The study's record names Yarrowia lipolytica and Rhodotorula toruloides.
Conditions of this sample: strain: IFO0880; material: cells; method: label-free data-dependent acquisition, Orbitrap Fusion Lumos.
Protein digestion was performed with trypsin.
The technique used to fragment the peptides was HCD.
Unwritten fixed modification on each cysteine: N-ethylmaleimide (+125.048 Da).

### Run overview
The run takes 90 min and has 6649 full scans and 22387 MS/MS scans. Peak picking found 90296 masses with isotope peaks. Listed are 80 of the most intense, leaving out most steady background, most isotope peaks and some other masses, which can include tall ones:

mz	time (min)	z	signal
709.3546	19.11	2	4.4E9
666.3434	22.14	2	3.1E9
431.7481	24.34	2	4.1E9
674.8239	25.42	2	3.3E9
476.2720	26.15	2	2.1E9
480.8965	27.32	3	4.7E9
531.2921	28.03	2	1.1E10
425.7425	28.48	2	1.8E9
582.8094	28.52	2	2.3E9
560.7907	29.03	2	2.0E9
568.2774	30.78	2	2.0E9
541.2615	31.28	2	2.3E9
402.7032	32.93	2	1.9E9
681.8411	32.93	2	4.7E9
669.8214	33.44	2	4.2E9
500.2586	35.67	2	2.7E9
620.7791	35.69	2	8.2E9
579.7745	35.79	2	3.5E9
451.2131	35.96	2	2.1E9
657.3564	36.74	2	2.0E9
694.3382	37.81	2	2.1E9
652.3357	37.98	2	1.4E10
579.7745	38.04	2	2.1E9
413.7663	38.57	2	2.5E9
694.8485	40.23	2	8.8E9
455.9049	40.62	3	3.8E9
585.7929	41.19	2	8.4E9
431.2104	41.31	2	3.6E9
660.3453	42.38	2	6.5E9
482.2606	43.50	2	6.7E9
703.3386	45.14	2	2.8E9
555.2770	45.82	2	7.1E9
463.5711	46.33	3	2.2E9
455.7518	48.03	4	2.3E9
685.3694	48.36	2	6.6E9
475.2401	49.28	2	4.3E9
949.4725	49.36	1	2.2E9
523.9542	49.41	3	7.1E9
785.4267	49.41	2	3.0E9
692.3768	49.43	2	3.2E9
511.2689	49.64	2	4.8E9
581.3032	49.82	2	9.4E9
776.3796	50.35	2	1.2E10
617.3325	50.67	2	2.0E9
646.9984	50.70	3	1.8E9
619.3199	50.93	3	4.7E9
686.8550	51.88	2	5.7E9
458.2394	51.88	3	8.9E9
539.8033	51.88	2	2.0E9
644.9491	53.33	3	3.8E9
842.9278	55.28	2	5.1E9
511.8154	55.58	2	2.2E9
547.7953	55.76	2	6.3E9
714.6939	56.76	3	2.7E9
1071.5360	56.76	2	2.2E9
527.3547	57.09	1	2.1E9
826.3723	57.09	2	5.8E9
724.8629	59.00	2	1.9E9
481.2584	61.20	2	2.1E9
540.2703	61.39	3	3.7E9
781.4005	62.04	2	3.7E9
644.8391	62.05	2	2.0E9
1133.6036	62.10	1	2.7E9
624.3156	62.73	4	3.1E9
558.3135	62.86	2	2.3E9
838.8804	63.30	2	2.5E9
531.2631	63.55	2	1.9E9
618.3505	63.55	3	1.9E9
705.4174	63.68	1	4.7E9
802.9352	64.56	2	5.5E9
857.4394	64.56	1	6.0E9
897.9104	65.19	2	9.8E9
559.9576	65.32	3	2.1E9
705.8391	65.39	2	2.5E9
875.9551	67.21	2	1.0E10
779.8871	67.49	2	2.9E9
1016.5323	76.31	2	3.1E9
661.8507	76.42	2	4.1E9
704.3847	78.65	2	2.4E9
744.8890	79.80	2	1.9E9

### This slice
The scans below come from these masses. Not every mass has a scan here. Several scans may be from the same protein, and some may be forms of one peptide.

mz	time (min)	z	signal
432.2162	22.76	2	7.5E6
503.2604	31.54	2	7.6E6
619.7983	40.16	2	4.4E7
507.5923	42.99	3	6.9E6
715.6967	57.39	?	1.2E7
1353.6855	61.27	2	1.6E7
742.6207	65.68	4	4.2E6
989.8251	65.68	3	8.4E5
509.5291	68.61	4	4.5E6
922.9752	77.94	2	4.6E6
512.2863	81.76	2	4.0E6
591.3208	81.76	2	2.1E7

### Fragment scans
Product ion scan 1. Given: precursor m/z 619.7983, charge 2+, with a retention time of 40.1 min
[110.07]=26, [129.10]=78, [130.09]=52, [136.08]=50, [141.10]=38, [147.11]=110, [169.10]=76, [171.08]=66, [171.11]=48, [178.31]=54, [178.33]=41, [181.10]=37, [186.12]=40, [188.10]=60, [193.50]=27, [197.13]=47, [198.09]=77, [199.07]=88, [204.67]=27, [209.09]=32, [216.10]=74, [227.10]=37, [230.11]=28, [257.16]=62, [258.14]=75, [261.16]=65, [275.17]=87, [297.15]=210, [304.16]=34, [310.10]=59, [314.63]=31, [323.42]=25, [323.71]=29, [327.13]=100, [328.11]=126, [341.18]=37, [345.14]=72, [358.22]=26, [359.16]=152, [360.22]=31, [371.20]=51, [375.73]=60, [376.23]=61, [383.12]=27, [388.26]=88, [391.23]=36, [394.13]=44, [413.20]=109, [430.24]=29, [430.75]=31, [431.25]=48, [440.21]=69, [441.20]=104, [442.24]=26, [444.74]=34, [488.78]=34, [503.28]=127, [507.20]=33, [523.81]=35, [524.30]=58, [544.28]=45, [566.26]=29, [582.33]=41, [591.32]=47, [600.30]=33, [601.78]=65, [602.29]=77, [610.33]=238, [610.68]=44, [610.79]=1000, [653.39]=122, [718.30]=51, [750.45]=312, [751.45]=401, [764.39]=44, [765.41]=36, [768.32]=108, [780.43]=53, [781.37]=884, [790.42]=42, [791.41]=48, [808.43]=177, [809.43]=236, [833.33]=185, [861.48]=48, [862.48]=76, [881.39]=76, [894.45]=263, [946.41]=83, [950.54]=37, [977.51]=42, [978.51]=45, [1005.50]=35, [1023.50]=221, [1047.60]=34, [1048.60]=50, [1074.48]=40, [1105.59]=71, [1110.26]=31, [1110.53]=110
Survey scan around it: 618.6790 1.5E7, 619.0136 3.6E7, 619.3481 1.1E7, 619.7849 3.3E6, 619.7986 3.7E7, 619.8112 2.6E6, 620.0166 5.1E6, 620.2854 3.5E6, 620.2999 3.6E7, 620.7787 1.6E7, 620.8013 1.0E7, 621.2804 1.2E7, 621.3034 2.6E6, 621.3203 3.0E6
Likeliest peptide: QSEIYDDLQK
Match confidence: 0.99
Protein: Adenosine kinase (FGENESH: predicted gene_1.17, A0A0K3CAI2)
Assigned peaks: y1-18 (129.10); y1-17 (130.09); immonium Y (136.08); y1 (147.11); a2 (188.10); b2-18 (198.09); b2-17 (199.07); b2 (216.10); y2-18 (257.16); y2-17 (258.14); y2 (275.17); b3-18 (327.13); b3-17 (328.11); b3 (345.14); y3 (388.26); YDD internal (394.13); b4-18 (440.21); b4-17 (441.20); y4 (503.28); y5-18 (600.30); precursor-18^2 (610.79); b6-18 (718.30); y6 (781.37); b7-18 (833.33); y7 (894.45); b8-18 (946.41); y8-18 (1005.50); y8 (1023.50); b9-18 (1074.48); y9 (1110.53)
Further peaks fit a co-eluting peptide: RVDAPAPTPAQPPPVVNK (3+), giving y2 (261.16); b3 (371.20); b4 (442.24); b6 (610.33); y6 (653.39); y7 (750.45); b8 (808.43)

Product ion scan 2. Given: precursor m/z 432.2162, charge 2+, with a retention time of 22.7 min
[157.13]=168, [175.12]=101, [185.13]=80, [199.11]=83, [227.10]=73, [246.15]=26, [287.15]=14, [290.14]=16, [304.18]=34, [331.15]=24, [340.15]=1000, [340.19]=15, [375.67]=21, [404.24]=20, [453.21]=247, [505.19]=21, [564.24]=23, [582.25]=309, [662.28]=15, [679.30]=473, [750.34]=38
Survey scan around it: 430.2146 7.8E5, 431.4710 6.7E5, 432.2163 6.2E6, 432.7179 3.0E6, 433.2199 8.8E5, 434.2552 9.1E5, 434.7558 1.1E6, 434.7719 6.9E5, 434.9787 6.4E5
Likeliest peptide: LAPEYDR
Match confidence: 0.99
Protein: BY PROTMAP: gi|647401808|emb|CDR48163.1| RHTO0S16e02608g1_1 [Rhodosporidium toruloides] (FGENESH: predicted gene_2.224, A0A0K3C686)
Assigned peaks: a2 (157.13); y1 (175.12); b2 (185.13); PE-28 internal (199.11); PE internal (227.10); y2 (290.14); y5-18^2 (331.15); y5^2 (340.15); y6^2 (375.67); y3 (453.21); PEYD internal (505.19); y4-18 (564.24); y4 (582.25); y5-17 (662.28); y5 (679.30); y6 (750.34)

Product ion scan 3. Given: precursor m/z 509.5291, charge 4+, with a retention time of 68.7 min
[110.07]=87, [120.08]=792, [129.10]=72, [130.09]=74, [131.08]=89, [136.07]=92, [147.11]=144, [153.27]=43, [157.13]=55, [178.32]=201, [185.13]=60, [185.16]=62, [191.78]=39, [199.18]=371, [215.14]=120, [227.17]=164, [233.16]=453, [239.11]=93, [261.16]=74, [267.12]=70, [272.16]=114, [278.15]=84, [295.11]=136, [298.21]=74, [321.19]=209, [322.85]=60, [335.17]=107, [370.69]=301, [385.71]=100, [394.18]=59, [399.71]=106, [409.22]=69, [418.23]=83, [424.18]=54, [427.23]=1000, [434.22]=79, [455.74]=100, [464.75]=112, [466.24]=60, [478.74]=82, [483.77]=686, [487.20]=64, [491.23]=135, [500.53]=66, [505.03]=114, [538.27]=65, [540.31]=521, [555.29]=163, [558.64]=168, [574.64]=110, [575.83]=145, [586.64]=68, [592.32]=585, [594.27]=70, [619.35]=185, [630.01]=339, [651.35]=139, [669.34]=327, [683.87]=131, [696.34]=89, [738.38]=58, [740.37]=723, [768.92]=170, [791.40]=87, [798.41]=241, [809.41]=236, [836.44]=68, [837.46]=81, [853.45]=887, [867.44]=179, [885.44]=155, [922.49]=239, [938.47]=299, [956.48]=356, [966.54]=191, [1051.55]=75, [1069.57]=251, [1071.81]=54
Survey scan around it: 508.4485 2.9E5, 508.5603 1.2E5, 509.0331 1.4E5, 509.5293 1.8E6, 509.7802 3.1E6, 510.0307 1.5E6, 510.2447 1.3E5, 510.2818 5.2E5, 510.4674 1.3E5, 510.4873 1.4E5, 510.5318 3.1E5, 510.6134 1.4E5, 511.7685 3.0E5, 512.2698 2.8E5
Likeliest peptide: FLTHGLESALILANHAAEK
Match confidence: 0.99
Protein: Adenosine kinase (FGENESH: predicted gene_1.17, A0A0K3CAI2)
Assigned peaks: immonium H (110.07); immonium F (120.08); y1-18 (129.10); y1-17 (130.09); y1 (147.11); AL-28 internal (157.13); AL internal (185.13); LI-28 internal (199.18); LT internal (215.14); LI internal (227.17); a2 (233.16); TH internal (239.11); b2 (261.16); SAL internal (272.16); y5^2 (278.15); ALI internal (298.21); y9^3 (322.85); y6^2 (335.17); y7^2 (370.69); b7^2 (399.71); LTHG internal (409.22); y4 (418.23); y8^2 (427.23); b8-18^2 (434.22); b9^2 (478.74); y9^2 (483.77); precursor-18^4 (505.03); y10^2 (540.31); y5 (555.29); y16^3 (558.64); y11^2 (575.83); y17^3 (592.32); y12^2 (619.35); y18^3 (630.01); y13^2 (683.87); y7 (740.37); y15^2 (768.92); b7 (798.41); y16^2 (837.46); y8 (853.45); b8-18 (867.44); b8 (885.44); b9-18 (938.47); b9 (956.48); y9 (966.54); b10-18 (1051.55); b10 (1069.57)

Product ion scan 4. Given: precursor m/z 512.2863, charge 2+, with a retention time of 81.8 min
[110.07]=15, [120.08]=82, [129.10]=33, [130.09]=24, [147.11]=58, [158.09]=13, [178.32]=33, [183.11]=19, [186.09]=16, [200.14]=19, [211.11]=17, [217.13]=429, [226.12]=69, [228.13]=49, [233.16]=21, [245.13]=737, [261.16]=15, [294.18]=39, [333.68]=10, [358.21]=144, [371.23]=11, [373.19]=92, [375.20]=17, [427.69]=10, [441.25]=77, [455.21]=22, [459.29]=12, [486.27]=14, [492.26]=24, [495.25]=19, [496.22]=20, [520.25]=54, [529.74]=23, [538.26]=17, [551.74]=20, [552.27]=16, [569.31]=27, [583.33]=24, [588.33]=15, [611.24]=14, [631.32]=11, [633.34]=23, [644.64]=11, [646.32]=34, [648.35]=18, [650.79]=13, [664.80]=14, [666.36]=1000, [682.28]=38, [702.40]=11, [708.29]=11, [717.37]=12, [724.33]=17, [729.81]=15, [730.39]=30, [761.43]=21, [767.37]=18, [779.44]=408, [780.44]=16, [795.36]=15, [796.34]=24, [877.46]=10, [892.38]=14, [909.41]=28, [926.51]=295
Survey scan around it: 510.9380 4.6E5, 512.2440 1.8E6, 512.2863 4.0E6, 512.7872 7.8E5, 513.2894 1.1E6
Likeliest peptide: PFIPQFFK
Match confidence: 0.99
Protein: Adenosine kinase (FGENESH: predicted gene_1.17, A0A0K3CAI2)
Assigned peaks: immonium F (120.08); y1-18 (129.10); y1-17 (130.09); y1 (147.11); a2 (217.13); PQ internal (226.12); FI-28 internal (233.16); b2 (245.13); FI internal (261.16); y2 (294.18); y5^2 (333.68); b3 (358.21); PQF internal (373.19); y3 (441.25); FIPQ internal (486.27); PQFF internal (520.25); y4 (569.31); b5 (583.33); y5 (666.36); a6 (702.40); b6 (730.39); y6 (779.44); b7 (877.46); y7 (926.51)

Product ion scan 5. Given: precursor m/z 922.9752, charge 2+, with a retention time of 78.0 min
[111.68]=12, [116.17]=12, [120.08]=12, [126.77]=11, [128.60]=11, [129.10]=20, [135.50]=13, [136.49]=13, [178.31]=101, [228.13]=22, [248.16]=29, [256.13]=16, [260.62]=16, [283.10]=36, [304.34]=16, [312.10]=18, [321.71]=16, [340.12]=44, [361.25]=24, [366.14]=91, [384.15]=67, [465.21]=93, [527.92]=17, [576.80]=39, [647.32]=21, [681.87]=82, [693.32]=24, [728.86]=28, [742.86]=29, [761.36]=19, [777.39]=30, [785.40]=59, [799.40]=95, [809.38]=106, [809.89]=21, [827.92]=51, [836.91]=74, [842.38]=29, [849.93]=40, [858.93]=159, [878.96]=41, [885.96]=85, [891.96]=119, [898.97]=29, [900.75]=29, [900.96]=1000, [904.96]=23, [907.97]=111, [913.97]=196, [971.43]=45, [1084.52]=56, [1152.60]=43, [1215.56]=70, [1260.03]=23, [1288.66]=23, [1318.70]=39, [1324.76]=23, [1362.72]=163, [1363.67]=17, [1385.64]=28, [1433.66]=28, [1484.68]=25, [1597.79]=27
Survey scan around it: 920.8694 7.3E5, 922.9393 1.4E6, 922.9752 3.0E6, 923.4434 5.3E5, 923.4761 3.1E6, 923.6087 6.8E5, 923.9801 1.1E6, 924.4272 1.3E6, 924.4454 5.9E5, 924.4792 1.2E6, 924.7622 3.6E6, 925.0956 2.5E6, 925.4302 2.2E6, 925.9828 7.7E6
Likeliest peptide: none found

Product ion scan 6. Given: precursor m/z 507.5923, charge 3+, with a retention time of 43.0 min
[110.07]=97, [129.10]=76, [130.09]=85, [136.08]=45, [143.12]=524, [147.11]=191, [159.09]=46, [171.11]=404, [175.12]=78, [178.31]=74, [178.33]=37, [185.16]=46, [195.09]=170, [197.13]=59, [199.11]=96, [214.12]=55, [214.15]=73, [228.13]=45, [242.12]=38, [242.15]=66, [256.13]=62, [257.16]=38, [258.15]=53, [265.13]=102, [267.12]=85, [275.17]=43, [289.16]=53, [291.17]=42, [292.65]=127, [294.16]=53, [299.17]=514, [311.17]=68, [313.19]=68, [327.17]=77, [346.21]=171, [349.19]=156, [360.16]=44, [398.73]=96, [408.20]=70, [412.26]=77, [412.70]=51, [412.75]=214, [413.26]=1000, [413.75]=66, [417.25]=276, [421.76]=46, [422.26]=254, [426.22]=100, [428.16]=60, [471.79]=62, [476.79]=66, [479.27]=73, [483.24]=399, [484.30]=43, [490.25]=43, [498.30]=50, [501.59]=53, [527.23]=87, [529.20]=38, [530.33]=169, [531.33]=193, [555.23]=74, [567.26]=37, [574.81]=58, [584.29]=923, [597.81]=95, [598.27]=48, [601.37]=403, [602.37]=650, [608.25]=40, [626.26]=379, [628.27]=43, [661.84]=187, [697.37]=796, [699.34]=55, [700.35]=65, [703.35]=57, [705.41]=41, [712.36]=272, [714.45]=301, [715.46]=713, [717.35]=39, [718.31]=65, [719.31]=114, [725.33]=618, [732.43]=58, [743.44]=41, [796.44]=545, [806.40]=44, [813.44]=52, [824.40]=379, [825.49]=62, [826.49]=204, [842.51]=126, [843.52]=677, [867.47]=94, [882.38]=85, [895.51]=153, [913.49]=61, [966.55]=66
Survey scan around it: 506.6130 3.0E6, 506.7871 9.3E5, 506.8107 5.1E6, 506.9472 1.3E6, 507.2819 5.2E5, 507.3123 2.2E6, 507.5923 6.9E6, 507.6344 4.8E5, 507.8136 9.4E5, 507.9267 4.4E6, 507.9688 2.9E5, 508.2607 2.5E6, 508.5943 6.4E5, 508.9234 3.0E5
Likeliest peptide: PTGACAVVITGHNR
Match confidence: 0.99
Protein: Adenosine kinase (FGENESH: predicted gene_1.17, A0A0K3CAI2)
Assigned peaks: immonium H (110.07); a2 (171.11); y1 (175.12); b2 (199.11); a3 (228.13); y4^2 (242.12); b3 (256.13); y2 (289.16); y5^2 (292.65); a4 (299.17); b4 (327.17); y6^2 (349.19); y7^2 (398.73); y3 (426.22); GACA internal (428.16); y4 (483.24); precursor-18^3 (501.59); a5 (527.23); b5 (555.23); y5-17 (567.26); y5 (584.29); y10^2 (597.81); a6 (598.27); b6-18 (608.25); b6 (626.26); y12^2 (661.84); y6 (697.37); y13-18^2 (703.35); y13^2 (712.36); b7 (725.33); y7 (796.44); b8-18 (806.40); b8 (824.40); y8 (895.51); y9 (966.55)

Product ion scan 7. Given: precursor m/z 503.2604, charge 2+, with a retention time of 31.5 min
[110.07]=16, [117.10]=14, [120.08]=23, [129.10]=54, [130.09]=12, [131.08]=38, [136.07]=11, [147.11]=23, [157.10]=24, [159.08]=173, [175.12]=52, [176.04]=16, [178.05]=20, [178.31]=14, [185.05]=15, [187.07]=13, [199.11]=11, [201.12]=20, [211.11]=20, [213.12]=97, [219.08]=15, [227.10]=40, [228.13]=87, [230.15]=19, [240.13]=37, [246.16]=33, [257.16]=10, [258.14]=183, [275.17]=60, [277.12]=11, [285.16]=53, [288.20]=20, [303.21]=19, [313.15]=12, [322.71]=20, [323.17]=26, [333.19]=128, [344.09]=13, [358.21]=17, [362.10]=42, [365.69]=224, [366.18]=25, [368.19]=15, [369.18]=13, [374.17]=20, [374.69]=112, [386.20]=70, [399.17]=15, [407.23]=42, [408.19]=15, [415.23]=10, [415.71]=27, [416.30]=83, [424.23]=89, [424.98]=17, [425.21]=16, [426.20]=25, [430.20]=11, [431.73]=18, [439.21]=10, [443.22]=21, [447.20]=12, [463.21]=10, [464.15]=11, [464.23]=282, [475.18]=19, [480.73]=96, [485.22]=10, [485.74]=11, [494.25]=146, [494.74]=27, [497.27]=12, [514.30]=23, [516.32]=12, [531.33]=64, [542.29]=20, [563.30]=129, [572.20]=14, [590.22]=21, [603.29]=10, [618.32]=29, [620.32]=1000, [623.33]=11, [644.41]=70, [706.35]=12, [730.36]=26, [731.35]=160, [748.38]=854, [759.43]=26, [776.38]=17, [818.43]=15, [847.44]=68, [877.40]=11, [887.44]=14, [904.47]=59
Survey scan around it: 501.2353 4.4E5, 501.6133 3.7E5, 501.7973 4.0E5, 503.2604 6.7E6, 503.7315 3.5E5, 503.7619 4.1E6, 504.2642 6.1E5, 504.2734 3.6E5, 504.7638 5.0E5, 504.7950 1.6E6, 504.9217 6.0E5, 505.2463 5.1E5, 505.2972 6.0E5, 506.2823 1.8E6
Likeliest peptide: TGVQGVMSAR
Match confidence: 0.99
Protein: BY PROTMAP: gi|472582466|gb|EMS20152.1| tRNA-dihydrouridine synthase 4 [Rhodosporidium toruloides NP11] gi|647402406|emb|CDR48660.1| RHTO0S19e01860g1_1 [Rhodosporidium toruloides] (FGENESH: predicted gene_13.237, A0A0K3CTJ9)
Assigned peaks: GV-28 internal (129.10); a2 (131.08); GV internal (157.10); b2 (159.08); y1 (175.12); MS internal (219.08); VQ internal (228.13); a3 (230.15); b3-18 (240.13); y2 (246.16); b3 (258.14); GVQ internal (285.16); y3 (333.19); a4 (358.21); y7-18^2 (365.69); y7-17^2 (366.18); b4-18 (368.19); b4-17 (369.18); y7^2 (374.69); b4 (386.20); a5 (415.23); y8-17^2 (415.71); y8^2 (424.23); b5-18 (425.21); b5-17 (426.20); b5 (443.22); y4-17 (447.20); y4 (464.23); precursor-18^2 (494.25); precursor-17^2 (494.74); a6 (514.30); b6 (542.29); y5 (563.30); y6-17 (603.29); y6 (620.32); y7-18 (730.36); y7-17 (731.35); y7 (748.38); y8 (847.44); y9-17 (887.44); y9 (904.47)

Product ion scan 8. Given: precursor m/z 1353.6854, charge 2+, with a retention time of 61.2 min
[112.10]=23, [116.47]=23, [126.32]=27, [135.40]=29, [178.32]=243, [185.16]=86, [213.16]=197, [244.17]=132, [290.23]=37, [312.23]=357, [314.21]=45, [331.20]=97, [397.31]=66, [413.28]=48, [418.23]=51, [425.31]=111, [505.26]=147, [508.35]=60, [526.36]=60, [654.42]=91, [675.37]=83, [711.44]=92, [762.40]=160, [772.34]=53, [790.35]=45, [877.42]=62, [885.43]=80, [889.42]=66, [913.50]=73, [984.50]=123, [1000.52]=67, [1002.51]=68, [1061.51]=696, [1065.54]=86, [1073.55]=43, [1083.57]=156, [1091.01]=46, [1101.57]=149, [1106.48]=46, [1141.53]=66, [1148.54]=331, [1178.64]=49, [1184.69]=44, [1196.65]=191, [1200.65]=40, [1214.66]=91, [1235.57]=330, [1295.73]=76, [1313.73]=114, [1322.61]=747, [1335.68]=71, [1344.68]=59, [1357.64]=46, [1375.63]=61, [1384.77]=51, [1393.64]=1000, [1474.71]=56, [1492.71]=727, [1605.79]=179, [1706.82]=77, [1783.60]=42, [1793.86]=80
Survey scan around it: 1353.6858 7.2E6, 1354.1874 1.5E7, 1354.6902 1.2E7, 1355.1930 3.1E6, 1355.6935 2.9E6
Likeliest peptide: LVVITQGSDSTIVASSSPSDSGLSSSPK
Match confidence: 0.99
Protein: Adenosine kinase (FGENESH: predicted gene_1.17, A0A0K3CAI2)
Assigned peaks: a2 (185.16); b2 (213.16); y2 (244.17); b3 (312.23); VIT internal (314.21); y3 (331.20); a4 (397.31); y4 (418.23); b4 (425.31); y5 (505.26); b5-18 (508.35); b5 (526.36); b6 (654.42); y7 (675.37); b7 (711.44); y8 (762.40); y9 (877.42); b9 (913.50); b10 (1000.52); y11 (1061.51); b11-18 (1083.57); y23^2 (1091.01); b11 (1101.57); y24^2 (1141.53); y12 (1148.54); b12-18 (1196.65); b12 (1214.66); y13 (1235.57); b13-18 (1295.73); b13 (1313.73); y14 (1322.61); precursor-18^2 (1344.68); y15-18 (1375.63); b14 (1384.77); y15 (1393.64); y16-18 (1474.71); y16 (1492.71); y17 (1605.79); y19 (1793.86)

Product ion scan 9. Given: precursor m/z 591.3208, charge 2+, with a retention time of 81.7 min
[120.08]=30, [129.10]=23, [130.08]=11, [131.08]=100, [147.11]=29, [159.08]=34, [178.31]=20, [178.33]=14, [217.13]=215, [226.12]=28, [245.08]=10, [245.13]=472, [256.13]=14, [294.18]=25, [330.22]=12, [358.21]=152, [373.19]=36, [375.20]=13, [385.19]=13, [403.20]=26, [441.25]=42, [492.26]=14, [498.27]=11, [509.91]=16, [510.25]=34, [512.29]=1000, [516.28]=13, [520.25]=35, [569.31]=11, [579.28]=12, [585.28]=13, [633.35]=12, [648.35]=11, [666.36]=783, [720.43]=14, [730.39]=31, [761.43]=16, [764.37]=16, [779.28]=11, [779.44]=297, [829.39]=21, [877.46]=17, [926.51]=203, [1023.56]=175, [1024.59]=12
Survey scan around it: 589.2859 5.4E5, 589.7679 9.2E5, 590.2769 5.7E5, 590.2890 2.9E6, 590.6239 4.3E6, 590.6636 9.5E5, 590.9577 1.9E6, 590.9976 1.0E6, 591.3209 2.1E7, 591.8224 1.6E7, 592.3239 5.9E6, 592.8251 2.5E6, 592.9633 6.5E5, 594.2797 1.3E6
Against scan 4, the neutral mass is about 158.07 Da heavier. The two peak together, so the shorter may have broken off the longer in the ion source. Shared peaks include that scan's y1, y2, y3, y4, y5, y6 and y7. Shifted by that mass: that scan's b2 to 403.20 (b4 here), b3 to 516.28 (b5 here).
Likeliest peptide: SAPFIPQFFK
Match confidence: 0.99
Protein: Adenosine kinase (FGENESH: predicted gene_1.17, A0A0K3CAI2)
Assigned peaks: immonium F (120.08); y1-18 (129.10); y1-17 (130.08); a2 (131.08); y1 (147.11); b2 (159.08); PF-28 internal (217.13); PQ internal (226.12); PF internal (245.13); b3 (256.13); y2 (294.18); PFI internal (358.21); PQF internal (373.19); a4 (375.20); b4-18 (385.19); b4 (403.20); y3 (441.25); b5-18 (498.27); y8^2 (512.29); b5 (516.28); PQFF internal (520.25); y4 (569.31); y5 (666.36); PFIPQF internal (730.39); y6 (779.44); y7 (926.51); y8 (1023.56)

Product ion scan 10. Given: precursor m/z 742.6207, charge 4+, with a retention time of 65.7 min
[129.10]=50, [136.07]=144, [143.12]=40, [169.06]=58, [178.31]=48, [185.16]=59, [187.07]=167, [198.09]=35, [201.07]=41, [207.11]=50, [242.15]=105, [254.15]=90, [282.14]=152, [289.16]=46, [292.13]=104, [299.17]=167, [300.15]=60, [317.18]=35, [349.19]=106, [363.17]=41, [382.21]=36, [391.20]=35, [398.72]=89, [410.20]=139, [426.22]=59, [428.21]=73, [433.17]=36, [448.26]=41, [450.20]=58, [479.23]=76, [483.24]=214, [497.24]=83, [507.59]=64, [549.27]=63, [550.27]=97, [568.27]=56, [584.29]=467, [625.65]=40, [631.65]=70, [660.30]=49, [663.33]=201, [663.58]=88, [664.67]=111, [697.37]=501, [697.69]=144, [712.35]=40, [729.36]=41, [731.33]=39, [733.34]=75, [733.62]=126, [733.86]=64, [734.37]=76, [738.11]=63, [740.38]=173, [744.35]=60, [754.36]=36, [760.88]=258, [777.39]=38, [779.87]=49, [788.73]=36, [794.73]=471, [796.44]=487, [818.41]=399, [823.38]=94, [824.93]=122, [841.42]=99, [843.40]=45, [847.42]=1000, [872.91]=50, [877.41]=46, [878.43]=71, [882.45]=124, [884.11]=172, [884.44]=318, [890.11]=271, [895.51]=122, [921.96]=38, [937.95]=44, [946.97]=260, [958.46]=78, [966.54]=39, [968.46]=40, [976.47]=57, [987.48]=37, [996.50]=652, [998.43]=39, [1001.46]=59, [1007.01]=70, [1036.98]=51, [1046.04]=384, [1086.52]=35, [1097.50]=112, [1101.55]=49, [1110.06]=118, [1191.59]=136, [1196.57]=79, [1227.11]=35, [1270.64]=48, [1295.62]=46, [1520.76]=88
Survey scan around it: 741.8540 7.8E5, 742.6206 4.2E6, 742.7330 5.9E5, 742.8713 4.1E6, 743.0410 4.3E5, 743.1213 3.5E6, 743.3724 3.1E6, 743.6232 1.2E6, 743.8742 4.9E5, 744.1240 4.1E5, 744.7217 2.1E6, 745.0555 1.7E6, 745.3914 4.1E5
Relative to scan 6, this peptide measures about 1446.70 Da heavier. The peaks in common include that scan's y4, y5, y6, y6^2, y7, y7^2, y8 and y9.
Likeliest peptide: EGLQSAYQVVEDKPTGACAVVITGHNR
Match confidence: 0.99
Protein: Adenosine kinase (FGENESH: predicted gene_1.17, A0A0K3CAI2)
Assigned peaks: immonium Y (136.07); b2-18 (169.06); b2 (187.07); LQ internal (242.15); b3-18 (282.14); y2 (289.16); YQ internal (292.13); GLQ internal (299.17); b3 (300.15); y6^2 (349.19); AYQ internal (363.17); YQV internal (391.20); y7^2 (398.72); b4-18 (410.20); y3 (426.22); b4 (428.21); y8^2 (448.26); QSAY internal (450.20); y4 (483.24); b5-18 (497.24); y14^3 (507.59); b6-18 (568.27); y5 (584.29); y17^3 (631.65); y18^3 (664.67); y6 (697.37); y19^3 (697.69); b7-18 (731.33); precursor-18^4 (738.11); y20^3 (740.38); y14^2 (760.88); y21^3 (794.73); y7 (796.44); y22^3 (818.41); y15^2 (824.93); b16-17^2 (843.40); y23^3 (847.42); b8 (877.41); b17-18^2 (878.43); y16^2 (882.45); y24^3 (890.11); y8 (895.51); y17-18^2 (937.95); y17^2 (946.97); b9-18 (958.46); y9 (966.54); b9 (976.47); y18^2 (996.50); b18^2 (1001.46); b19^2 (1036.98); y19^2 (1046.04); b20^2 (1086.52); y20-17^2 (1101.55); y20^2 (1110.06); y21^2 (1191.59); y22^2 (1227.11); y23^2 (1270.64); y14 (1520.76)

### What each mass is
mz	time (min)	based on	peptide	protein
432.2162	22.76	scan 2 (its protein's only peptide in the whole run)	LAPEYDR	BY PROTMAP: gi|647401808|emb|CDR48163.1| RHTO0S16e02608g1_1 [Rhodosporidium toruloides] (A0A0K3C686) (rests on one peptide)
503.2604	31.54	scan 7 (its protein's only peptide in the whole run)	TGVQGVMSAR	BY PROTMAP: gi|472582466|gb|EMS20152.1| tRNA-dihydrouridine synthase 4 [Rhodosporidium toruloides NP11] gi|647402406|emb|CDR48660.1| RHTO0S19e01860g1_1 [Rhodosporidium toruloides] (A0A0K3CTJ9) (rests on one peptide)
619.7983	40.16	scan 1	QSEIYDDLQK	Adenosine kinase (A0A0K3CAI2)
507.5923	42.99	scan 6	PTGACAVVITGHNR	Adenosine kinase (A0A0K3CAI2)
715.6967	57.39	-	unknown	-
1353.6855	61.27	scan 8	LVVITQGSDSTIVASSSPSDSGLSSSPK	Adenosine kinase (A0A0K3CAI2)
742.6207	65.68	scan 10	EGLQSAYQVVEDKPTGACAVVITGHNR	Adenosine kinase (A0A0K3CAI2)
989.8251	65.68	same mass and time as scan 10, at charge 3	EGLQSAYQVVEDKPTGACAVVITGHNR	Adenosine kinase (A0A0K3CAI2)
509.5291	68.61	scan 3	FLTHGLESALILANHAAEK	Adenosine kinase (A0A0K3CAI2)
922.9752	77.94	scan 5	unknown	-
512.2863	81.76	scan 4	PFIPQFFK	Adenosine kinase (A0A0K3CAI2)
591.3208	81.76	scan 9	SAPFIPQFFK	Adenosine kinase (A0A0K3CAI2)

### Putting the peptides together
- Scans 1, 3, 4, 6, 8, 9 and 10: 7 peptides of Adenosine kinase (FGENESH: predicted gene_1.17, A0A0K3CAI2). These scans cover residues 44-53, 103-129, 167-185, 194-203 and 257-284 of its 350 residues.